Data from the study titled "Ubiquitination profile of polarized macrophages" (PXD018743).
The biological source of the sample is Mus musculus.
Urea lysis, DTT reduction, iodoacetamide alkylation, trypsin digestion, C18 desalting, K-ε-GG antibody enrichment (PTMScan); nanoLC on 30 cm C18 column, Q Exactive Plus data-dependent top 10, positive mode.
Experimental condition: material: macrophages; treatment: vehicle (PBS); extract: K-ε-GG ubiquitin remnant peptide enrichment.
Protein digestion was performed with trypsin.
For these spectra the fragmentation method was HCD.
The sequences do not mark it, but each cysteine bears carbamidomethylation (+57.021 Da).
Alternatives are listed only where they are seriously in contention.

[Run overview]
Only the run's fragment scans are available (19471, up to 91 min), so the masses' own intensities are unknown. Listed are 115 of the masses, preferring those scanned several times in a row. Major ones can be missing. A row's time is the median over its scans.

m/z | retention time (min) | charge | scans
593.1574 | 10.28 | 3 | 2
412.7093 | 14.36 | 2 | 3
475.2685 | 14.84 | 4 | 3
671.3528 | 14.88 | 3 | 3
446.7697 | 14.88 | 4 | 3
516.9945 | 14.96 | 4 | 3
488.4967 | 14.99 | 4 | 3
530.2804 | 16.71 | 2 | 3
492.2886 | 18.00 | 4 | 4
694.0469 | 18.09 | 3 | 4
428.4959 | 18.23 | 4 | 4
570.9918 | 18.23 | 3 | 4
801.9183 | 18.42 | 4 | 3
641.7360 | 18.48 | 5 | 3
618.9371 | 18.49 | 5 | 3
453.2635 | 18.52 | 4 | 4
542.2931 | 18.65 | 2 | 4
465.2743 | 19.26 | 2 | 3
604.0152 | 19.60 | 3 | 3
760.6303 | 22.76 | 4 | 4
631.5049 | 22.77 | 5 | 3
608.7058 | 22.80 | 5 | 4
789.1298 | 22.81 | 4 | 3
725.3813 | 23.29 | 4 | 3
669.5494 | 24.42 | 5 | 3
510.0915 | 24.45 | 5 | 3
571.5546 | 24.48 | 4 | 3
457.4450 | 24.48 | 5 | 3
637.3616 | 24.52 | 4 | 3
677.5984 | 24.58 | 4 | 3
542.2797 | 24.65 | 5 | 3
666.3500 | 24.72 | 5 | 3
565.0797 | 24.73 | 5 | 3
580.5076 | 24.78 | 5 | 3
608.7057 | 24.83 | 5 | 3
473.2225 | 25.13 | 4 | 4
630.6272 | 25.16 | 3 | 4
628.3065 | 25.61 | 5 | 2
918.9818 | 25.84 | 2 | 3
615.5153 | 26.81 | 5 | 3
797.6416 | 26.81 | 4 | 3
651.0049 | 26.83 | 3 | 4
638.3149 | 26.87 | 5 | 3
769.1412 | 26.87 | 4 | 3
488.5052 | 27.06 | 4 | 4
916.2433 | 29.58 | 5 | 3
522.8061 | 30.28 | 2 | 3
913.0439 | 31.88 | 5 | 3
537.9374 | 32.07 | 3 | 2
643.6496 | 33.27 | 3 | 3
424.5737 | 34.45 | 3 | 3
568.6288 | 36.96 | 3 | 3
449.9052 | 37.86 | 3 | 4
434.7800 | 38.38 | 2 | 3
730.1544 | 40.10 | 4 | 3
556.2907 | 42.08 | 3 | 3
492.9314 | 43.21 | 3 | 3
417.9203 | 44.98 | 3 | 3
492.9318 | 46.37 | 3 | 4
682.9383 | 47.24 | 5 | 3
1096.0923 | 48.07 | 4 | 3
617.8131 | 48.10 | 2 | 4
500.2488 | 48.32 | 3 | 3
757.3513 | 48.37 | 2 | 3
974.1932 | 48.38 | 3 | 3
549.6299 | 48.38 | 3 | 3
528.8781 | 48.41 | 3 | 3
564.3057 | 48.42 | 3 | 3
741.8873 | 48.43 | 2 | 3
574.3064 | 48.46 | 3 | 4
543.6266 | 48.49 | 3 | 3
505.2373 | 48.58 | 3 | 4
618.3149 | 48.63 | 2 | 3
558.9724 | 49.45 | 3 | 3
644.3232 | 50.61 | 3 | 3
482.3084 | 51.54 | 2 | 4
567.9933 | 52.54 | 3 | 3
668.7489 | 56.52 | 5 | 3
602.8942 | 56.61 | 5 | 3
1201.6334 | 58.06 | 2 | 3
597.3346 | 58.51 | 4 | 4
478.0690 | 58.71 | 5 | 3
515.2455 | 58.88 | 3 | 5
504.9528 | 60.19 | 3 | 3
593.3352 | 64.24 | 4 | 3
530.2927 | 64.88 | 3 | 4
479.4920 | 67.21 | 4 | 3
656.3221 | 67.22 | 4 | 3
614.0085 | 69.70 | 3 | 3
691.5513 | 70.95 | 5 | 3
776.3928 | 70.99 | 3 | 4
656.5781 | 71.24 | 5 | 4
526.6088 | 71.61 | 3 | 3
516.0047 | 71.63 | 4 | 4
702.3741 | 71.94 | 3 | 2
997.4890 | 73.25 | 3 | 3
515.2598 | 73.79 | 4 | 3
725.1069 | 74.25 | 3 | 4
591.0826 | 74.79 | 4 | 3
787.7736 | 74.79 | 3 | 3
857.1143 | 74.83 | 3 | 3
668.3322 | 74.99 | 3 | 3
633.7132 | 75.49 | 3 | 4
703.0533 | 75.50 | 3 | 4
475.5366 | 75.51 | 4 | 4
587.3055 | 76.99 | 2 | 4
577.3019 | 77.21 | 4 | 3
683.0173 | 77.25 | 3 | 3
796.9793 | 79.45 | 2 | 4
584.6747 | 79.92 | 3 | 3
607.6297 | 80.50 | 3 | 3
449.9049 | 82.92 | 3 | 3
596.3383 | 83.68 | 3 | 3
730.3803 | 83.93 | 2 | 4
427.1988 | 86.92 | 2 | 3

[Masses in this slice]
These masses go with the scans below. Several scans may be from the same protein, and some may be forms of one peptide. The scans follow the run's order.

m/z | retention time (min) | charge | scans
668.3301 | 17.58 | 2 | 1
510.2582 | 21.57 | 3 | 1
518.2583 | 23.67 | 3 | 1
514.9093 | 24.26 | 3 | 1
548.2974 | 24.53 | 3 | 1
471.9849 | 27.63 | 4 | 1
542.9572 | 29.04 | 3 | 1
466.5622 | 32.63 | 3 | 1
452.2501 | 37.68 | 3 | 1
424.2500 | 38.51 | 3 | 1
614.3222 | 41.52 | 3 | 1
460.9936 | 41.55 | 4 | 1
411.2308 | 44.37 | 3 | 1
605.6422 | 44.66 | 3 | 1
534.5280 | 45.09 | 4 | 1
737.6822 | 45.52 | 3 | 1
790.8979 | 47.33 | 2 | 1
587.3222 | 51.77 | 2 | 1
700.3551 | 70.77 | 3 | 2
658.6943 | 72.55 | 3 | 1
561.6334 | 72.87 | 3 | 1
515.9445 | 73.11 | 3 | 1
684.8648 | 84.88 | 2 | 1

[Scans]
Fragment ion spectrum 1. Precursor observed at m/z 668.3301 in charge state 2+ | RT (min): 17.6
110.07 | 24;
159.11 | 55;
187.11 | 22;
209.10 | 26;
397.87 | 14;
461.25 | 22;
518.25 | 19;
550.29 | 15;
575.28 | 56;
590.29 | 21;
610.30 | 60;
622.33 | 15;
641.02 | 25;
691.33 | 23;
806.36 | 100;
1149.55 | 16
Call: SVTK[GG]DTEGSAAR
Probability: 0.90
Peak identities: 159.11 [a2], 187.11 [b2], 461.25 [y5], 575.28 [y10²⁺], 590.29 [y6], 691.33 [y7], 806.36 [y8], 1149.55 [y10]

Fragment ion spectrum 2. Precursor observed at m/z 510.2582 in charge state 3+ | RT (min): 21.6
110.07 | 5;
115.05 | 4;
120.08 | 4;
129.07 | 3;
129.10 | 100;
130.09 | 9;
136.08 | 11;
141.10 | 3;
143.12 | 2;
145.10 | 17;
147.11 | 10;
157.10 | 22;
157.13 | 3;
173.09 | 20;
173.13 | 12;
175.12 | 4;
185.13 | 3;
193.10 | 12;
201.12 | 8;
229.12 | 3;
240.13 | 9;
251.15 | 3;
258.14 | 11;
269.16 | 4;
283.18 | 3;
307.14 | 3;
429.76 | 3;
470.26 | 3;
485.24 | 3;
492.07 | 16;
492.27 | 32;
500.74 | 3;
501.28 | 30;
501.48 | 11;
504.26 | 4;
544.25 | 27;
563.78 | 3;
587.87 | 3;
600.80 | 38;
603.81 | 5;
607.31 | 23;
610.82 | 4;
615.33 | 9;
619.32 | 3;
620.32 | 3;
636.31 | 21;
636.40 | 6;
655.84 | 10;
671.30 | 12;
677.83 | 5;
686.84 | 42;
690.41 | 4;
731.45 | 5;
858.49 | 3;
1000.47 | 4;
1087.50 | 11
Call: GVTALSSK[GG]HEEEK
Probability: 0.99
Peak identities: 110.07 [imm. H], 129.10 [a2], 130.09 [y1-NH3], 145.10 [internal TA-CO], 147.11 [y1], 157.10 [b2], 157.13 [internal AL-CO], 173.09 [internal TA], 173.13 [internal VT-CO], 185.13 [internal AL], 201.12 [internal VT], 240.13 [b3-H2O], 258.14 [b3], 500.74 [y7²⁺], 504.26 [precursor-H2O³⁺], 544.25 [y8²⁺], 600.80 [y9²⁺], 636.31 [y10²⁺], 671.30 [y5], 677.83 [y11-H2O²⁺], 686.84 [y11²⁺], 1000.47 [y7], 1087.50 [y8]

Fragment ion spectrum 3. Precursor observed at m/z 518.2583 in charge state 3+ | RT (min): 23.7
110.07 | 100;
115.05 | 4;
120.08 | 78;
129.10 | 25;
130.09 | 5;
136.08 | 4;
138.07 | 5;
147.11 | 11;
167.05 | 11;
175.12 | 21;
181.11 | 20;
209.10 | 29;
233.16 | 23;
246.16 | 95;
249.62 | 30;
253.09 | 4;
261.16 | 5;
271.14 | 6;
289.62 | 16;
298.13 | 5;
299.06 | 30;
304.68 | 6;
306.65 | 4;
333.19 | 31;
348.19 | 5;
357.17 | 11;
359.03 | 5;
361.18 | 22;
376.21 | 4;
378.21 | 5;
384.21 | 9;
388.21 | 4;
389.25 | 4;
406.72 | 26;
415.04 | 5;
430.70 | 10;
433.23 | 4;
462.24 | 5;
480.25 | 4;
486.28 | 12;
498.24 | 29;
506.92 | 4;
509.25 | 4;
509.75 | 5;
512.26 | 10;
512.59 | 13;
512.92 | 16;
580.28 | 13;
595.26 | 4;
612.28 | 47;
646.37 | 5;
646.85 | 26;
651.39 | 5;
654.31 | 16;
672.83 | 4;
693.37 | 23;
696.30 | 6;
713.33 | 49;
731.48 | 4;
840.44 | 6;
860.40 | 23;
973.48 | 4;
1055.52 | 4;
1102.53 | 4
Call: HAK[GG]ELFTNHDAR
Probability: 0.99
Peak identities: 110.07 [imm. H], 120.08 [imm. F], 175.12 [y1], 181.11 [a2], 209.10 [b2], 233.16 [internal LF-CO], 246.16 [y2], 249.62 [y4²⁺], 253.09 [internal HD], 261.16 [internal LF], 298.13 [y5-NH3²⁺], 306.65 [y5²⁺], 357.17 [y6²⁺], 361.18 [y3], 430.70 [y7²⁺], 433.23 [b3-H2O], 462.24 [b7-H2O²⁺], 498.24 [y4], 512.26 [precursor-H2O³⁺], 512.59 [precursor-NH3³⁺], 512.92 [precursor-NH3³⁺ 13C], 580.28 [b4], 595.26 [y5-NH3], 612.28 [y5], 654.31 [b10²⁺], 672.83 [y10²⁺], 693.37 [b5], 696.30 [y6-NH3], 713.33 [y6], 840.44 [b6], 860.40 [y7], 973.48 [y8], 1055.52 [b8], 1102.53 [y9]

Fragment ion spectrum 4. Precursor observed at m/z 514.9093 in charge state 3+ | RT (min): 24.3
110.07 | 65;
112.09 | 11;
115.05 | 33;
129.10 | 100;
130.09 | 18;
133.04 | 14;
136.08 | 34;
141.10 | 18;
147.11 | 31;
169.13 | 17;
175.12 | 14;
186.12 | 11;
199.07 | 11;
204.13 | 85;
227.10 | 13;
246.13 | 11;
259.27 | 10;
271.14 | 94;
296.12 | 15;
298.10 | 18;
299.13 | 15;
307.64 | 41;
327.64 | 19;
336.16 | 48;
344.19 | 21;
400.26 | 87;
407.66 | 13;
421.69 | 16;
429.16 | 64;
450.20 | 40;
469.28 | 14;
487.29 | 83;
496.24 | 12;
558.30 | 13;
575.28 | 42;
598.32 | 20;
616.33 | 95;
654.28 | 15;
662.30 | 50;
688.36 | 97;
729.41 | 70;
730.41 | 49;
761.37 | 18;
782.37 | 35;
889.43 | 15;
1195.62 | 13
Call: HCNK[GG]CLESPVGK
Probability: 0.99
Peak identities: 110.07 [imm. H], 129.10 [y1-H2O], 130.09 [y1-NH3], 133.04 [imm. C(cam)], 147.11 [y1], 186.12 [y2-H2O], 204.13 [y2], 298.10 [b2], 327.64 [b4²⁺], 400.26 [y4], 407.66 [b5²⁺], 469.28 [y5-H2O], 487.29 [y5], 598.32 [y6-H2O], 616.33 [y6], 654.28 [b4], 729.41 [y7]

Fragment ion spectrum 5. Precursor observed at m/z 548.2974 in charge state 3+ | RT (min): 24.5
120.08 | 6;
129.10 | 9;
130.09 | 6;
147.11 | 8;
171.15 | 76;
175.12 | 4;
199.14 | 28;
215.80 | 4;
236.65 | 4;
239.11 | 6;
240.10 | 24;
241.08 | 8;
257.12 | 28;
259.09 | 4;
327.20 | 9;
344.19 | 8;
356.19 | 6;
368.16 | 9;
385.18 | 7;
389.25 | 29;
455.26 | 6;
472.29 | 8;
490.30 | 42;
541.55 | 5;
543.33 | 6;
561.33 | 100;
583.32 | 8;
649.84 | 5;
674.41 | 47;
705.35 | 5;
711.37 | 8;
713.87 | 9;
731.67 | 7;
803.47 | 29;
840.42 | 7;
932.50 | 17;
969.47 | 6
Call: VVQQQQEEIATK[GG]K
Probability: 0.99
Peak identities: 129.10 [y1-H2O], 130.09 [y1-NH3], 147.11 [y1], 171.15 [a2], 199.14 [b2], 236.65 [y3-H2O²⁺], 241.08 [internal EE-H2O], 257.12 [internal QQ], 259.09 [internal EE], 327.20 [b3], 344.19 [internal TK[GG]], 356.19 [internal VQQ], 385.18 [internal QQQ], 389.25 [y2], 455.26 [b4], 472.29 [y3-H2O], 490.30 [y3], 543.33 [y4-H2O], 561.33 [y4], 583.32 [b5], 649.84 [y10-H2O²⁺], 674.41 [y5], 711.37 [b6], 713.87 [y11-H2O²⁺], 803.47 [y6], 840.42 [b7], 932.50 [y7], 969.47 [b8]

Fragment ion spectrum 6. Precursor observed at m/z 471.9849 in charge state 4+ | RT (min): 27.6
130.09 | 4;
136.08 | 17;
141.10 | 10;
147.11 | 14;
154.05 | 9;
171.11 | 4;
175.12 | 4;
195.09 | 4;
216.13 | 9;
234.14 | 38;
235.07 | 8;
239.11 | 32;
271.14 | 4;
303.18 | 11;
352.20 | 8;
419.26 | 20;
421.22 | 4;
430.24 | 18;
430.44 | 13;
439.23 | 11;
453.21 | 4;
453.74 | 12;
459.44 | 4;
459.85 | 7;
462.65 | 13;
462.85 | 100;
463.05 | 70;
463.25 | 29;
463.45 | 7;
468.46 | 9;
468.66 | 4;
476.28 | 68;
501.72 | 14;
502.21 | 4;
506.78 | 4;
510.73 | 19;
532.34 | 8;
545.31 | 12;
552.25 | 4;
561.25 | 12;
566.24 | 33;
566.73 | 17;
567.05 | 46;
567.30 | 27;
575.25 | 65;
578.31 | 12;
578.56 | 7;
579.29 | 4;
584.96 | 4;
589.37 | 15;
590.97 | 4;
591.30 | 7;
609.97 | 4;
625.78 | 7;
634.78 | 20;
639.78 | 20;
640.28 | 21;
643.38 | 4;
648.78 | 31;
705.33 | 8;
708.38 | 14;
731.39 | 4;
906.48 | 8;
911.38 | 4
Call: HTLSSQNHDEFLK[GG]SK
Probability: 0.99
Peak identities: 130.09 [y1-NH3], 147.11 [y1], 216.13 [y2-H2O], 234.14 [y2], 239.11 [b2], 352.20 [b3], 421.22 [b4-H2O], 439.23 [b4], 453.21 [b8²⁺], 476.28 [y3], 501.72 [b9-H2O²⁺], 502.21 [b9-NH3²⁺], 510.73 [b9²⁺], 566.24 [b10-H2O²⁺], 566.73 [b10-NH3²⁺], 575.25 [b10²⁺], 589.37 [y4], 639.78 [b11-H2O²⁺], 640.28 [b11-H2O²⁺ 13C], 648.78 [b11²⁺], 705.33 [b12²⁺]

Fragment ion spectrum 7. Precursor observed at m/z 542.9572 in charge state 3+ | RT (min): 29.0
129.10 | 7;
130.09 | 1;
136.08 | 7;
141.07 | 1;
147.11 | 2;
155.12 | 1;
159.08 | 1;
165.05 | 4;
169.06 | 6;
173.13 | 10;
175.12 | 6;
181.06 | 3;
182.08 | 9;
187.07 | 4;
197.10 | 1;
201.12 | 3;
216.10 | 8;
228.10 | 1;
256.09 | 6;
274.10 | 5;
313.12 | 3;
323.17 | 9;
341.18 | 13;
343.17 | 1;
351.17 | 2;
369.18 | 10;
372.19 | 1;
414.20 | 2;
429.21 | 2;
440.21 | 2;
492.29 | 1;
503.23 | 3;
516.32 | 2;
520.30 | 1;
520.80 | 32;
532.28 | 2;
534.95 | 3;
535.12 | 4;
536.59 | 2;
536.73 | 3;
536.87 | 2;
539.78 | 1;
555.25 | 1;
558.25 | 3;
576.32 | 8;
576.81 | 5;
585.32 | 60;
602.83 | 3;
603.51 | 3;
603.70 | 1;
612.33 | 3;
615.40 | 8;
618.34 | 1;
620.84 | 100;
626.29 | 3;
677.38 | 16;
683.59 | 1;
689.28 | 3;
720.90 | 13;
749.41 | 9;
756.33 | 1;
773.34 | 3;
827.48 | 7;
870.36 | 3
Call: EGSLAEGRPDVVK[GG]R
Probability: 0.99
Peak identities: 159.08 [a2], 169.06 [b2-H2O], 173.13 [internal SL-CO], 175.12 [y1], 187.07 [b2], 201.12 [internal SL], 256.09 [b3-H2O], 274.10 [b3], 343.17 [internal EGR], 369.18 [b4-H2O], 440.21 [b5-H2O], 492.29 [y7²⁺], 516.32 [y3], 520.80 [y8²⁺], 576.32 [y9-H2O²⁺], 576.81 [y9-NH3²⁺], 585.32 [y9²⁺], 612.33 [y10-NH3²⁺], 615.40 [y4], 620.84 [y10²⁺], 677.38 [y11²⁺], 720.90 [y12²⁺], 749.41 [y13²⁺], 827.48 [y6]

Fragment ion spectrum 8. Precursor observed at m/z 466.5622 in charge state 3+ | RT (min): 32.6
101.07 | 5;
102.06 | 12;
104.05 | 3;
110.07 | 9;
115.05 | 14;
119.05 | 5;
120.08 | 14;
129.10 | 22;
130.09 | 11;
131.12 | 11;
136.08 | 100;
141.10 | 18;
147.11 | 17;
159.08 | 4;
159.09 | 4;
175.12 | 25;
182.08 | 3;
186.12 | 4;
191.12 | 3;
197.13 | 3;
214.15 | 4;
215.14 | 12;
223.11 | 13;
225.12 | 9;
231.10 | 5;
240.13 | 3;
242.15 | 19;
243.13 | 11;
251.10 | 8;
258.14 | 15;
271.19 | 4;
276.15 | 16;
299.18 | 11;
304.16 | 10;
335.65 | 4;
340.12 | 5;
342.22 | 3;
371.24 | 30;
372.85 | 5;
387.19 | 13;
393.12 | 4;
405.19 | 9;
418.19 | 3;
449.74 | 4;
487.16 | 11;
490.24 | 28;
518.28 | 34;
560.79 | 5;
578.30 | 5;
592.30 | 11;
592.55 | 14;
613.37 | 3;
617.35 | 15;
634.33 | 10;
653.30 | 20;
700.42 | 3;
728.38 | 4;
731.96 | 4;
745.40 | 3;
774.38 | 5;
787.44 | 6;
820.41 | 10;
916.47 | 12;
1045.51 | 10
Call: YSCK[GG]QVLEEK
Probability: 0.99
Peak identities: 101.07 [imm. Q], 102.06 [imm. E], 129.10 [y1-H2O], 130.09 [y1-NH3], 136.08 [imm. Y], 147.11 [y1], 223.11 [a2], 251.10 [b2], 258.14 [y2-H2O], 276.15 [y2], 387.19 [y3-H2O], 393.12 [b3-H2O], 405.19 [y3], 518.28 [y4], 617.35 [y5], 728.38 [y6-NH3], 745.40 [y6]

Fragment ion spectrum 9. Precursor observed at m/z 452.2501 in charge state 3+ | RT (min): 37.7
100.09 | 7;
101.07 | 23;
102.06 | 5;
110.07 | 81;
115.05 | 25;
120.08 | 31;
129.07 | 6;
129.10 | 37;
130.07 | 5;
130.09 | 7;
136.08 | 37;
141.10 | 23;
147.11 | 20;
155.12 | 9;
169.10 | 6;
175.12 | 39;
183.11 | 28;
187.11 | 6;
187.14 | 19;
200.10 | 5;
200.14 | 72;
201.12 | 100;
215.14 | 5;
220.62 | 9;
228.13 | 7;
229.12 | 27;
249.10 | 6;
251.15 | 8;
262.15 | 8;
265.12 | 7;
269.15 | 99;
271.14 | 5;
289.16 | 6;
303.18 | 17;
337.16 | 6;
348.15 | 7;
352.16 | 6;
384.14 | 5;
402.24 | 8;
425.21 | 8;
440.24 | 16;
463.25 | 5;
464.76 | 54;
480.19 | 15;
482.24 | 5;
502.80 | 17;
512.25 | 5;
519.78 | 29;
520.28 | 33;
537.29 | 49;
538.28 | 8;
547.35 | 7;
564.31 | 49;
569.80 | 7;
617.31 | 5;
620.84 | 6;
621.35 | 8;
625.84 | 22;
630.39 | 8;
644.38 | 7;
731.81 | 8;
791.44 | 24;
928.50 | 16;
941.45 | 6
Call: NLAQHFK[GG]INR
Probability: 0.99
Peak identities: 101.07 [imm. Q], 110.07 [imm. H], 120.08 [imm. F], 175.12 [y1], 200.14 [a2], 228.13 [b2], 289.16 [y2], 337.16 [internal AQH], 402.24 [y3], 464.76 [y6²⁺], 520.28 [y7-NH3²⁺], 564.31 [y8²⁺], 620.84 [y9²⁺], 621.35 [y9²⁺ 13C], 644.38 [y4], 791.44 [y5], 928.50 [y6]

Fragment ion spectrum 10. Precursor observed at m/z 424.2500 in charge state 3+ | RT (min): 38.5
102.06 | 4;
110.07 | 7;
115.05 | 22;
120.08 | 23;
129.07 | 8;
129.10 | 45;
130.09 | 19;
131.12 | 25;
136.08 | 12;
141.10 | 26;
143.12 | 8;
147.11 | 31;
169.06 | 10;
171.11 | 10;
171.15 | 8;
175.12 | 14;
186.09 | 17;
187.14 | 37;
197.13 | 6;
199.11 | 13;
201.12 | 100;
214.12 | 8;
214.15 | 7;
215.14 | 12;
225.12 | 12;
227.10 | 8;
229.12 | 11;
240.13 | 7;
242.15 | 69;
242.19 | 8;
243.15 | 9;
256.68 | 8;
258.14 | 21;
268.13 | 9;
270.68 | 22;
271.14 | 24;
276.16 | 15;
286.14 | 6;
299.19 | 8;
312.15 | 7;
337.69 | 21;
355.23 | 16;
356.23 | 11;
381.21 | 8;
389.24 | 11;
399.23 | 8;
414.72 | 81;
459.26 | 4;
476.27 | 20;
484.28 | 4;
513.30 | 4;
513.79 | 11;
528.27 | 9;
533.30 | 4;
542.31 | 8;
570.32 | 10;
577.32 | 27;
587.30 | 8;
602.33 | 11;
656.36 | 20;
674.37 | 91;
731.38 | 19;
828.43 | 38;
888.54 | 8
Call: IQLK[GG]PTSIEK
Probability: 0.99
Peak identities: 102.06 [imm. E], 129.10 [y1-H2O], 130.09 [y1-NH3], 147.11 [y1], 214.15 [a2], 225.12 [b2-NH3], 242.15 [b2], 258.14 [y2-H2O], 268.13 [internal PTS-H2O], 276.16 [y2], 286.14 [internal PTS], 299.19 [b4²⁺], 337.69 [y6²⁺], 355.23 [b3], 389.24 [y3], 476.27 [y4], 484.28 [internal QLK[GG]], 528.27 [internal PTSIE], 570.32 [y9-H2O²⁺], 577.32 [y5], 656.36 [y6-H2O], 674.37 [y6]

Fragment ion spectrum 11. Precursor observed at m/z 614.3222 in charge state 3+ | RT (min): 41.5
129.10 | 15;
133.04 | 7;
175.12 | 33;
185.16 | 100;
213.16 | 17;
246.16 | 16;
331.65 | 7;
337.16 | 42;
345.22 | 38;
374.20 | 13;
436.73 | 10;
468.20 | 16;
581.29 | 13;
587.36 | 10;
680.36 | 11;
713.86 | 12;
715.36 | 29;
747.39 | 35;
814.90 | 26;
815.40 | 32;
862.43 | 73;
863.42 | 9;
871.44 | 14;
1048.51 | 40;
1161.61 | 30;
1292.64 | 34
Call: VIAQHMLSVDCK[GG]VAR
Probability: 0.99
Peak identities: 133.04 [imm. C(cam)], 175.12 [y1], 185.16 [a2], 213.16 [b2], 246.16 [y2], 337.16 [internal AQH], 345.22 [y3], 374.20 [y5²⁺], 468.20 [internal AQHM], 587.36 [y4], 680.36 [b6], 715.36 [y11²⁺], 747.39 [y5], 814.90 [y13²⁺], 815.40 [y13²⁺ 13C], 862.43 [y6], 871.44 [y14²⁺], 1048.51 [y8], 1161.61 [y9], 1292.64 [y10]

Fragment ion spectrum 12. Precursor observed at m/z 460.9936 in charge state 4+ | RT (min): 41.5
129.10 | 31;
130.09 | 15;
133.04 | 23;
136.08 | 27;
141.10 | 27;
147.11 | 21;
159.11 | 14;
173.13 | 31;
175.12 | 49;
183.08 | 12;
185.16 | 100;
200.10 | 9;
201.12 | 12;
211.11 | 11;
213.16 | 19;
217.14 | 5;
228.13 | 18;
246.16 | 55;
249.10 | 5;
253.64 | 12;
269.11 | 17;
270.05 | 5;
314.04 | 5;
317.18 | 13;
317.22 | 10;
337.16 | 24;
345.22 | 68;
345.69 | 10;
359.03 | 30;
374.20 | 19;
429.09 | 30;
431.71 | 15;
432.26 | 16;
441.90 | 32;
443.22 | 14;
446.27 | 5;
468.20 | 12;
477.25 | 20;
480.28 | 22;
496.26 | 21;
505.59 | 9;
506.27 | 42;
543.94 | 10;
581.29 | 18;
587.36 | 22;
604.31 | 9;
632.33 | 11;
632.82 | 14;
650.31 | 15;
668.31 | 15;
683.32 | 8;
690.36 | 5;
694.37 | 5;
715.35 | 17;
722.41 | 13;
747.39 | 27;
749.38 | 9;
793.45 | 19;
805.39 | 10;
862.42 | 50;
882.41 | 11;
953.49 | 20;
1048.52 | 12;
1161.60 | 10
Same neutral mass as scan 11, at another charge and at about the same time. The peaks in common include that scan's y3, y4, y5, y5²⁺, y6, y8, y9 and y11²⁺.
Call: VIAQHMLSVDCK[GG]VAR
Probability: 0.99
Peak identities: 133.04 [imm. C(cam)], 173.13 [internal LS-CO], 175.12 [y1], 185.16 [a2], 200.10 [internal AQ], 201.12 [internal LS], 213.16 [b2], 246.16 [y2], 269.11 [internal HM], 337.16 [internal AQH], 345.22 [y3], 374.20 [y5²⁺], 431.71 [y6²⁺], 468.20 [internal AQHM], 587.36 [y4], 715.35 [y11²⁺], 747.39 [y5], 862.42 [y6], 1048.52 [y8], 1161.60 [y9]

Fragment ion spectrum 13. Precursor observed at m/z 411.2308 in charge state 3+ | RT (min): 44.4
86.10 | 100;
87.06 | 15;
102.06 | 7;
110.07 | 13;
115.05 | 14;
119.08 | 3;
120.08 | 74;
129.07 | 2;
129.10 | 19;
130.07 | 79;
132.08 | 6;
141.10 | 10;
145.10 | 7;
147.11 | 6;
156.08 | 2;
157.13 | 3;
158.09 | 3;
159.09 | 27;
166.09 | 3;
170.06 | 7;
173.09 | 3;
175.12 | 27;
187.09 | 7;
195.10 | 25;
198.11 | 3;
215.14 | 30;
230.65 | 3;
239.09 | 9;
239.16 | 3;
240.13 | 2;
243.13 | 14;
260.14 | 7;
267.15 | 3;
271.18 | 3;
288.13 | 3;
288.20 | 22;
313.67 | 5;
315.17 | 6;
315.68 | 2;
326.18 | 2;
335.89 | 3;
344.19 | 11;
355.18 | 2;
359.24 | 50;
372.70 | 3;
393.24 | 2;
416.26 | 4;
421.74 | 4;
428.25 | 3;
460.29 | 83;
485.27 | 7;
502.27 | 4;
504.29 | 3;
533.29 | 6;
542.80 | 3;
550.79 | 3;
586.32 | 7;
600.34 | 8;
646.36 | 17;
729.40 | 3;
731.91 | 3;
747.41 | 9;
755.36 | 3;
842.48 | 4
Call: LEK[GG]TWTALR
Probability: 0.99
Peak identities: 86.10 [imm. L/I], 102.06 [imm. E], 145.10 [internal TA-CO], 158.09 [y1-NH3], 159.09 [imm. W], 173.09 [internal TA], 175.12 [y1], 215.14 [a2], 230.65 [y4²⁺], 243.13 [b2], 260.14 [internal TW-CO], 271.18 [y2-NH3], 288.13 [internal TW], 288.20 [y2], 315.17 [y5-NH3²⁺], 326.18 [internal K[GG]T-H2O], 344.19 [internal K[GG]T], 359.24 [y3], 460.29 [y4], 485.27 [b3], 550.79 [y8-H2O²⁺], 586.32 [b4], 646.36 [y5], 729.40 [y6-H2O], 747.41 [y6]

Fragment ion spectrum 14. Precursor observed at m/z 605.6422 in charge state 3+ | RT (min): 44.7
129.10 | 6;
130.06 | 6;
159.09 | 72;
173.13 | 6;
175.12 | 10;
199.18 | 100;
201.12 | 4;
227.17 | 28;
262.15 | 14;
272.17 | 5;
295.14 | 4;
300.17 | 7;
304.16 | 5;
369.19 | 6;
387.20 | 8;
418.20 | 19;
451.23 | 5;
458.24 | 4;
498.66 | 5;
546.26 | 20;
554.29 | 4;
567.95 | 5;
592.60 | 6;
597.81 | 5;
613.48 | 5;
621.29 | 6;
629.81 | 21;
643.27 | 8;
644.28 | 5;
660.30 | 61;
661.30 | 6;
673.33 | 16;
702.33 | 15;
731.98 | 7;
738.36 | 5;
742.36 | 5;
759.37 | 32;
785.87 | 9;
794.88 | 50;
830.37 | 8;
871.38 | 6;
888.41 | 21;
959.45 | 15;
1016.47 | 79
Call: LLWGSK[GG]GAEVNQNER
Probability: 0.99
Peak identities: 159.09 [imm. W], 175.12 [y1], 199.18 [a2], 227.17 [b2], 272.17 [internal LW-CO], 300.17 [internal LW], 304.16 [y2], 369.19 [internal GSK[GG]-H2O], 387.20 [internal GSK[GG]], 418.20 [y3], 546.26 [y4], 567.95 [y14³⁺], 621.29 [y10-NH3²⁺], 629.81 [y10²⁺], 643.27 [y5-NH3], 660.30 [y5], 673.33 [y11²⁺], 759.37 [y6], 785.87 [y13-H2O²⁺], 794.88 [y13²⁺], 871.38 [y7-NH3], 888.41 [y7], 959.45 [y8], 1016.47 [y9]

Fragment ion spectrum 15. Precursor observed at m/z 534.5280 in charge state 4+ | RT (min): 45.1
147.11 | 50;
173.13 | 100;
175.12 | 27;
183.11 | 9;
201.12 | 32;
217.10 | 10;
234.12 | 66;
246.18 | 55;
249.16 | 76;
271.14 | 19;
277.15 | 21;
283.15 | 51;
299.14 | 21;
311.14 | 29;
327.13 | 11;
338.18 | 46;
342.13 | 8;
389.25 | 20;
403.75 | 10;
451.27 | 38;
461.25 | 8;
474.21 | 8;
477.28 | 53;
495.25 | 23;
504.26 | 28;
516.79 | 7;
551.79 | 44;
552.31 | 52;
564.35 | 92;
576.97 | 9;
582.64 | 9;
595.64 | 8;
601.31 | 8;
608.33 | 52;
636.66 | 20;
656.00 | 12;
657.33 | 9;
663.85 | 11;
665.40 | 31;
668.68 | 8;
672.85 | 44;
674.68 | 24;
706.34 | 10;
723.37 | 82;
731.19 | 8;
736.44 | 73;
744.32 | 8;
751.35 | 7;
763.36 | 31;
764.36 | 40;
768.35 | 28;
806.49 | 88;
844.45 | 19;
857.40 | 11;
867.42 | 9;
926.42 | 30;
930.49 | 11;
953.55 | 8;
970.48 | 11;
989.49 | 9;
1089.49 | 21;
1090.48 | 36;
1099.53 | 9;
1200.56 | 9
Call: IYGNK[GG]TELLVDRDEEVK
Probability: 0.99
Peak identities: 147.11 [y1], 246.18 [y2], 249.16 [a2], 277.15 [b2], 495.25 [y8²⁺], 504.26 [y4], 551.79 [y9²⁺], 601.31 [y14³⁺], 608.33 [y10²⁺], 663.85 [y11-H2O²⁺], 672.85 [y11²⁺], 674.68 [y16³⁺], 723.37 [y12²⁺], 844.45 [y13²⁺], 989.49 [y8]

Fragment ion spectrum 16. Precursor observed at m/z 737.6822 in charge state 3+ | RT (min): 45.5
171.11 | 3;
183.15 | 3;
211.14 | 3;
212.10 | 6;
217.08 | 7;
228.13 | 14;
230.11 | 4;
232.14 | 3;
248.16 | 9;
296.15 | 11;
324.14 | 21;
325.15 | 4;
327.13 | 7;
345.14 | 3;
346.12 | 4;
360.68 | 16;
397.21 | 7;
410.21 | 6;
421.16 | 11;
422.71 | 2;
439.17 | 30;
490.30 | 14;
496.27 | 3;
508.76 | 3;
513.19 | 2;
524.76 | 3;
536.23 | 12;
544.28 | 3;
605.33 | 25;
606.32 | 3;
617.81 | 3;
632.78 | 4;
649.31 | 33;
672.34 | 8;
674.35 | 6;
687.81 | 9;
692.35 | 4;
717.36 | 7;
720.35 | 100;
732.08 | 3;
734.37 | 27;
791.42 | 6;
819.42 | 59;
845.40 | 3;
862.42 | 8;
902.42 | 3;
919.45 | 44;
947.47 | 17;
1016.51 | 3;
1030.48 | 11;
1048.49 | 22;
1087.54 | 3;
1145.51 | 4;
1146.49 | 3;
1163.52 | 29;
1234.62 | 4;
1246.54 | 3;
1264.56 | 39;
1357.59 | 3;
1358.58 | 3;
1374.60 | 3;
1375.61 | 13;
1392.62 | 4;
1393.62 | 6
Call: HWDPLAVQTDEGQEDK[GG]TK
Probability: 0.99
Peak identities: 171.11 [internal AV], 183.15 [internal PL-CO], 211.14 [internal PL], 212.10 [internal QT-H2O], 217.08 [internal TD], 228.13 [internal VQ], 230.11 [internal QT], 248.16 [y2], 296.15 [a2], 324.14 [b2], 327.13 [internal QTD-H2O], 345.14 [internal QTD], 346.12 [internal TDE], 360.68 [b6²⁺], 397.21 [internal DPLA], 410.21 [b7²⁺], 421.16 [b3-H2O], 422.71 [y6-H2O²⁺], 439.17 [b3], 490.30 [y3], 524.76 [b9²⁺], 536.23 [b4], 605.33 [y4], 649.31 [b5], 687.81 [y11-H2O²⁺], 692.35 [a6], 720.35 [b6], 734.37 [y5], 791.42 [a7], 819.42 [b7], 845.40 [y6-NH3], 862.42 [y6], 902.42 [y7-NH3], 919.45 [y7], 947.47 [b8], 1030.48 [y8-H2O], 1048.49 [y8], 1146.49 [y9-NH3], 1163.52 [y9], 1246.54 [y10-H2O], 1264.56 [y10], 1374.60 [y11-H2O], 1375.61 [y11-NH3], 1392.62 [y11], 1393.62 [y11 13C]

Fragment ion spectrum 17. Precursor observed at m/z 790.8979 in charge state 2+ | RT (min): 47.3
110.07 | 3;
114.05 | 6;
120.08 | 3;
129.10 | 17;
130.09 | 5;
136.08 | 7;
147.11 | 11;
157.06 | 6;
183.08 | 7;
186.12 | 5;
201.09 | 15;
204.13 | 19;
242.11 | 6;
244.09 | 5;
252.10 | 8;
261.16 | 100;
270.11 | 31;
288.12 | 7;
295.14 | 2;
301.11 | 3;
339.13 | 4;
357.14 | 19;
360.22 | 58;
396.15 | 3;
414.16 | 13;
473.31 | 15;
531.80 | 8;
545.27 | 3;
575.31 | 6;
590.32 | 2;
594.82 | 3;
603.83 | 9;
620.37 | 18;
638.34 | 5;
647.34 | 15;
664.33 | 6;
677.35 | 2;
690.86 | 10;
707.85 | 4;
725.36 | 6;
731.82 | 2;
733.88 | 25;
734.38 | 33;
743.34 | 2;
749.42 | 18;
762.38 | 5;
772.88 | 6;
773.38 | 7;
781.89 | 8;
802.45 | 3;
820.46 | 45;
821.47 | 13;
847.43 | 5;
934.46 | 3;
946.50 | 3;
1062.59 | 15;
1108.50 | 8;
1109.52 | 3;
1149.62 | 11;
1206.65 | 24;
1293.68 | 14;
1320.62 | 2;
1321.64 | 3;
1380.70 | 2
Call: [Acetyl]-ASSSGSK[GG]AEFIVGGK
Probability: 0.99
Peak identities: 114.05 [b1], 120.08 [imm. F], 129.10 [y1-H2O], 130.09 [y1-NH3], 147.11 [y1], 183.08 [b2-H2O], 186.12 [y2-H2O], 201.09 [b2], 204.13 [y2], 261.16 [y3], 270.11 [b3-H2O], 288.12 [b3], 357.14 [b4-H2O], 360.22 [y4], 414.16 [b5-H2O], 473.31 [y5], 531.80 [y9²⁺], 575.31 [y10²⁺], 594.82 [y11-H2O²⁺], 603.83 [y11²⁺], 620.37 [y6], 638.34 [y12-H2O²⁺], 647.34 [y12²⁺], 690.86 [y13²⁺], 725.36 [y14-H2O²⁺], 734.38 [y14²⁺], 743.34 [b7-H2O], 749.42 [y7], 781.89 [precursor-H2O²⁺], 802.45 [y8-H2O], 820.46 [y8], 1062.59 [y9], 1108.50 [b10], 1149.62 [y10], 1206.65 [y11], 1293.68 [y12], 1380.70 [y13]

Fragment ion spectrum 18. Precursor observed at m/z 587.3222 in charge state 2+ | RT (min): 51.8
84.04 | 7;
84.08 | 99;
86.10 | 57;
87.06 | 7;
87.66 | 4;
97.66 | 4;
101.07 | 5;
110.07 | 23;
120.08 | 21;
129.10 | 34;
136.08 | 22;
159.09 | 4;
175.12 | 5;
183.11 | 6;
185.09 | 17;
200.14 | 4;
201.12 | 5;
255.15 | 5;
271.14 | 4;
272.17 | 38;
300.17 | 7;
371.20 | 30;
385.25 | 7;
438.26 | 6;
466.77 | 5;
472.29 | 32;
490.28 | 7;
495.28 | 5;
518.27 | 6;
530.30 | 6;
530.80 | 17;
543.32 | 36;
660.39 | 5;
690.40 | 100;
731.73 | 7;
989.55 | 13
Call: [Acetyl]-AAGK[GG]FASLPR
Probability: 0.99
Peak identities: 86.10 [imm. L/I], 120.08 [imm. F], 175.12 [y1], 183.11 [internal SL-H2O], 185.09 [b2], 201.12 [internal SL], 255.15 [y2-NH3], 272.17 [y2], 300.17 [internal GK[GG]], 371.20 [internal AGK[GG]], 385.25 [y3], 466.77 [y7²⁺], 472.29 [y4], 495.28 [y8²⁺], 518.27 [internal AGK[GG]F], 530.80 [y9²⁺], 543.32 [y5], 690.40 [y6], 989.55 [y8]

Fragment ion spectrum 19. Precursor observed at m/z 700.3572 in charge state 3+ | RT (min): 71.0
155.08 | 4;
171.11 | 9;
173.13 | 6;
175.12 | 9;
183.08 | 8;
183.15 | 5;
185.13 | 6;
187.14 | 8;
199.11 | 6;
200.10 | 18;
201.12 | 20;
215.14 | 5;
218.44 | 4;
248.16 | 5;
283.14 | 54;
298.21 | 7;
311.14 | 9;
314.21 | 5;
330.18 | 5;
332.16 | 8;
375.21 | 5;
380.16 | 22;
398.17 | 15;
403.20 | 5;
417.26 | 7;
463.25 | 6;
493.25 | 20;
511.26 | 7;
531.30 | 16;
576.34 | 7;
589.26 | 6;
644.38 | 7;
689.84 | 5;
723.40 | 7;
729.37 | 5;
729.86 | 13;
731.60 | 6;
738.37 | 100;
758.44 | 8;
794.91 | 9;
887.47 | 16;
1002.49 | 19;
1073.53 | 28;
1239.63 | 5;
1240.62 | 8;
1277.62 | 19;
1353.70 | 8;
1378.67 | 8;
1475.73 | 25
Call: YFSLIPTGFADENINK[GG]R
Probability: 0.99
Peak identities: 171.11 [internal PT-CO], 173.13 [internal SL-CO], 175.12 [y1], 199.11 [internal PT], 201.12 [internal SL], 283.14 [a2], 311.14 [b2], 314.21 [internal SLI], 380.16 [b3-H2O], 398.17 [b3], 403.20 [internal PTGF], 417.26 [y2], 493.25 [b4-H2O], 511.26 [b4], 531.30 [y3], 589.26 [internal PTGFAD], 644.38 [y4], 689.84 [y11²⁺], 729.37 [y12-H2O²⁺], 738.37 [y12²⁺], 794.91 [y13²⁺], 887.47 [y6], 1002.49 [y7], 1073.53 [y8], 1277.62 [y10], 1378.67 [y11], 1475.73 [y12]

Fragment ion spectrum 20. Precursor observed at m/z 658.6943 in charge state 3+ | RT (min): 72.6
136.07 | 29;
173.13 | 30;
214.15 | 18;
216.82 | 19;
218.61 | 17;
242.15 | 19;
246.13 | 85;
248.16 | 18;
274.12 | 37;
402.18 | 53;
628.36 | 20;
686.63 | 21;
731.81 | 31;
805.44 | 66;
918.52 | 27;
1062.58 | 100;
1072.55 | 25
Call: CLQLLGNLGSLEK[GG]SVTK
Probability: 0.90
Peak identities: 214.15 [internal LQ-CO], 242.15 [internal LQ], 246.13 [a2], 248.16 [y2], 274.12 [b2], 402.18 [b3], 805.44 [y6], 918.52 [y7], 1062.58 [y9]

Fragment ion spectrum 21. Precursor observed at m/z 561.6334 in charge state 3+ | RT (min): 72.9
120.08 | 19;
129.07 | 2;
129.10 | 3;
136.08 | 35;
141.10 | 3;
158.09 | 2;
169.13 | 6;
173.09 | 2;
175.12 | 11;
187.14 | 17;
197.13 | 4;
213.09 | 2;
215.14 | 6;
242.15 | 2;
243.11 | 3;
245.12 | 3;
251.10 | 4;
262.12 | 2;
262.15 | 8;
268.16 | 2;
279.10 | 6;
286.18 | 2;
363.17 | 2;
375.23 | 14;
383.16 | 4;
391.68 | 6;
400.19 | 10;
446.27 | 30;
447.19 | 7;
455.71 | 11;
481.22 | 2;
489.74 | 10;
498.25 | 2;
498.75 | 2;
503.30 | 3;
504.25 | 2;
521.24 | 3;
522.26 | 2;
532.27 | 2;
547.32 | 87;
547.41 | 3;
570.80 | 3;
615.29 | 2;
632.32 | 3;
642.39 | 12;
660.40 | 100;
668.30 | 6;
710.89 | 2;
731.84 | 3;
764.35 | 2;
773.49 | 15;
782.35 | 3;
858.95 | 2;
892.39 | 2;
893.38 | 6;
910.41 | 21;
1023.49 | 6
Call: YDK[GG]FNQILTALSR
Probability: 0.99
Peak identities: 120.08 [imm. F], 136.08 [imm. Y], 158.09 [y1-NH3], 173.09 [internal TA], 175.12 [y1], 187.14 [internal LT-CO], 197.13 [internal LT-H2O], 215.14 [internal LT], 242.15 [internal QI], 243.11 [internal NQ], 245.12 [y2-NH3], 251.10 [a2], 262.12 [internal FN], 262.15 [y2], 268.16 [internal LTA-H2O], 279.10 [b2], 286.18 [internal LTA], 375.23 [y3], 383.16 [b5-NH3²⁺], 391.68 [b5²⁺], 446.27 [y4], 447.19 [b6-NH3²⁺], 455.71 [b6²⁺], 504.25 [internal K[GG]FN], 521.24 [b3], 547.32 [y5], 632.32 [internal K[GG]FNQ], 642.39 [y6-H2O], 660.40 [y6], 668.30 [b4], 773.49 [y7], 782.35 [b5], 892.39 [b6-H2O], 893.38 [b6-NH3], 910.41 [b6], 1023.49 [b7]

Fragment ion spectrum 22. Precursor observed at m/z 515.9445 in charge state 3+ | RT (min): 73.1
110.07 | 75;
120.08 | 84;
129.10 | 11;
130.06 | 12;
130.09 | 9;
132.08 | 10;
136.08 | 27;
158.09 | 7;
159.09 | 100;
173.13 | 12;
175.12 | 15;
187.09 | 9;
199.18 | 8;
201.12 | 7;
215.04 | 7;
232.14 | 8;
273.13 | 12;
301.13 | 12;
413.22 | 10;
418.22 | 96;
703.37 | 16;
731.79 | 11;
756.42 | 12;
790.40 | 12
Call: AK[GG]SILESWVWGR
Probability: 0.85
Close rivals: none of these, probability 0.15
Peak identities: 158.09 [y1-NH3], 159.09 [imm. W], 173.13 [internal SI-CO], 175.12 [y1], 201.12 [internal SI], 232.14 [y2], 418.22 [y3], 703.37 [y5], 756.42 [b6], 790.40 [y6]

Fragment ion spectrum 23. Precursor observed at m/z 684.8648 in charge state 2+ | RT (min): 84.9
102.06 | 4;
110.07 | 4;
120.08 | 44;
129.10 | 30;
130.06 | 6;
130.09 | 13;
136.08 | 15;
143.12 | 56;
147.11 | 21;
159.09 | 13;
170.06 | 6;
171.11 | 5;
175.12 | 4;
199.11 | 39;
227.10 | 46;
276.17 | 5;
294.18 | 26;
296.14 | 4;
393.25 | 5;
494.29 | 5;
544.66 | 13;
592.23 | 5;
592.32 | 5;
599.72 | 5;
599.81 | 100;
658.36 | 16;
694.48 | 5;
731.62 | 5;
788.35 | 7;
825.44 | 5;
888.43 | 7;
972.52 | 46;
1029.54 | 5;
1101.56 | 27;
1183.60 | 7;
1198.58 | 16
Call: not identified

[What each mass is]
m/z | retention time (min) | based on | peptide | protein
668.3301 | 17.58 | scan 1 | SVTK[GG]DTEGSAAR | Ints4
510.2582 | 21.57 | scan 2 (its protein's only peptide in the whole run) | GVTALSSK[GG]HEEEK | Ap4e1 (rests on one peptide)
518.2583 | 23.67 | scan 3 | HAK[GG]ELFTNHDAR | Bcar3
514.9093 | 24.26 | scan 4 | HCNK[GG]CLESPVGK | Csnk1a1
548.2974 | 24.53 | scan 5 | VVQQQQEEIATK[GG]K | Ints4
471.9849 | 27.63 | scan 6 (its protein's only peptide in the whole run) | HTLSSQNHDEFLK[GG]SK | Cyp4f37 (rests on one peptide)
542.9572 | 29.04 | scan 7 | EGSLAEGRPDVVK[GG]R | Bcar3
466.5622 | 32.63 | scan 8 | YSCK[GG]QVLEEK | Herc2
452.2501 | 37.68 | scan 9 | NLAQHFK[GG]INR | Bcar3
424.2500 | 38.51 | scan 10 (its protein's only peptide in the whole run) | IQLK[GG]PTSIEK | Gmppb (rests on one peptide)
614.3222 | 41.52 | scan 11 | VIAQHMLSVDCK[GG]VAR | Bcar3
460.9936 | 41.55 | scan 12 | VIAQHMLSVDCK[GG]VAR | Bcar3
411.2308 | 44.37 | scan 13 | LEK[GG]TWTALR | Bcar3
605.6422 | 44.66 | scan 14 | LLWGSK[GG]GAEVNQNER | Bcar3
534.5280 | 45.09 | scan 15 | IYGNK[GG]TELLVDRDEEVK | Etnk1
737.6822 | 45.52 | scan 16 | HWDPLAVQTDEGQEDK[GG]TK | Bcar3
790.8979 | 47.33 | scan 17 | [Acetyl]-ASSSGSK[GG]AEFIVGGK | Csnk1a1
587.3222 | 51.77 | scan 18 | [Acetyl]-AAGK[GG]FASLPR | Bcar3
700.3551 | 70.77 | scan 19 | YFSLIPTGFADENINK[GG]R | Etnk1
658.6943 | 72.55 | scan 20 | CLQLLGNLGSLEK[GG]SVTK | Ints4
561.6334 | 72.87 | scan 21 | YDK[GG]FNQILTALSR | Bcar3
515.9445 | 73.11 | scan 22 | AK[GG]SILESWVWGR | Herc2
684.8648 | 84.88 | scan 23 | unknown | -

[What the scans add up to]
- Scans 1, 5 and 20: 3 peptides of Integrator complex subunit 4 (Ints4, Q8CIM8). These scans cover residues 16-28 and 171-195 of its 964 residues.
- Scans 3, 7, 9, 11, 12, 13, 14, 16, 18 and 21: 9 peptides of Breast cancer anti-estrogen resistance protein 3 homolog (Bcar3, Q9QZK2). These scans cover residues 2-11, 188-197, 269-282, 481-498, 534-560, 657-665 and 781-808 of its 820 residues.
- Scans 4 and 17: 2 peptides of Casein kinase I isoform alpha (Csnk1a1, E9Q3W1). These scans cover residues 2-16 and 149-160 of its 365 residues.
- Scans 8 and 22: 2 peptides of E3 ubiquitin-protein ligase HERC2 (Herc2, Q4U2R1). These scans cover residues 95-106 and 4773-4782 of its 4836 residues.
- Scans 15 and 19: 2 peptides of Ethanolamine kinase 1 (Etnk1, Q9D4V0). These scans cover residues 79-95 and 170-186 of its 363 residues.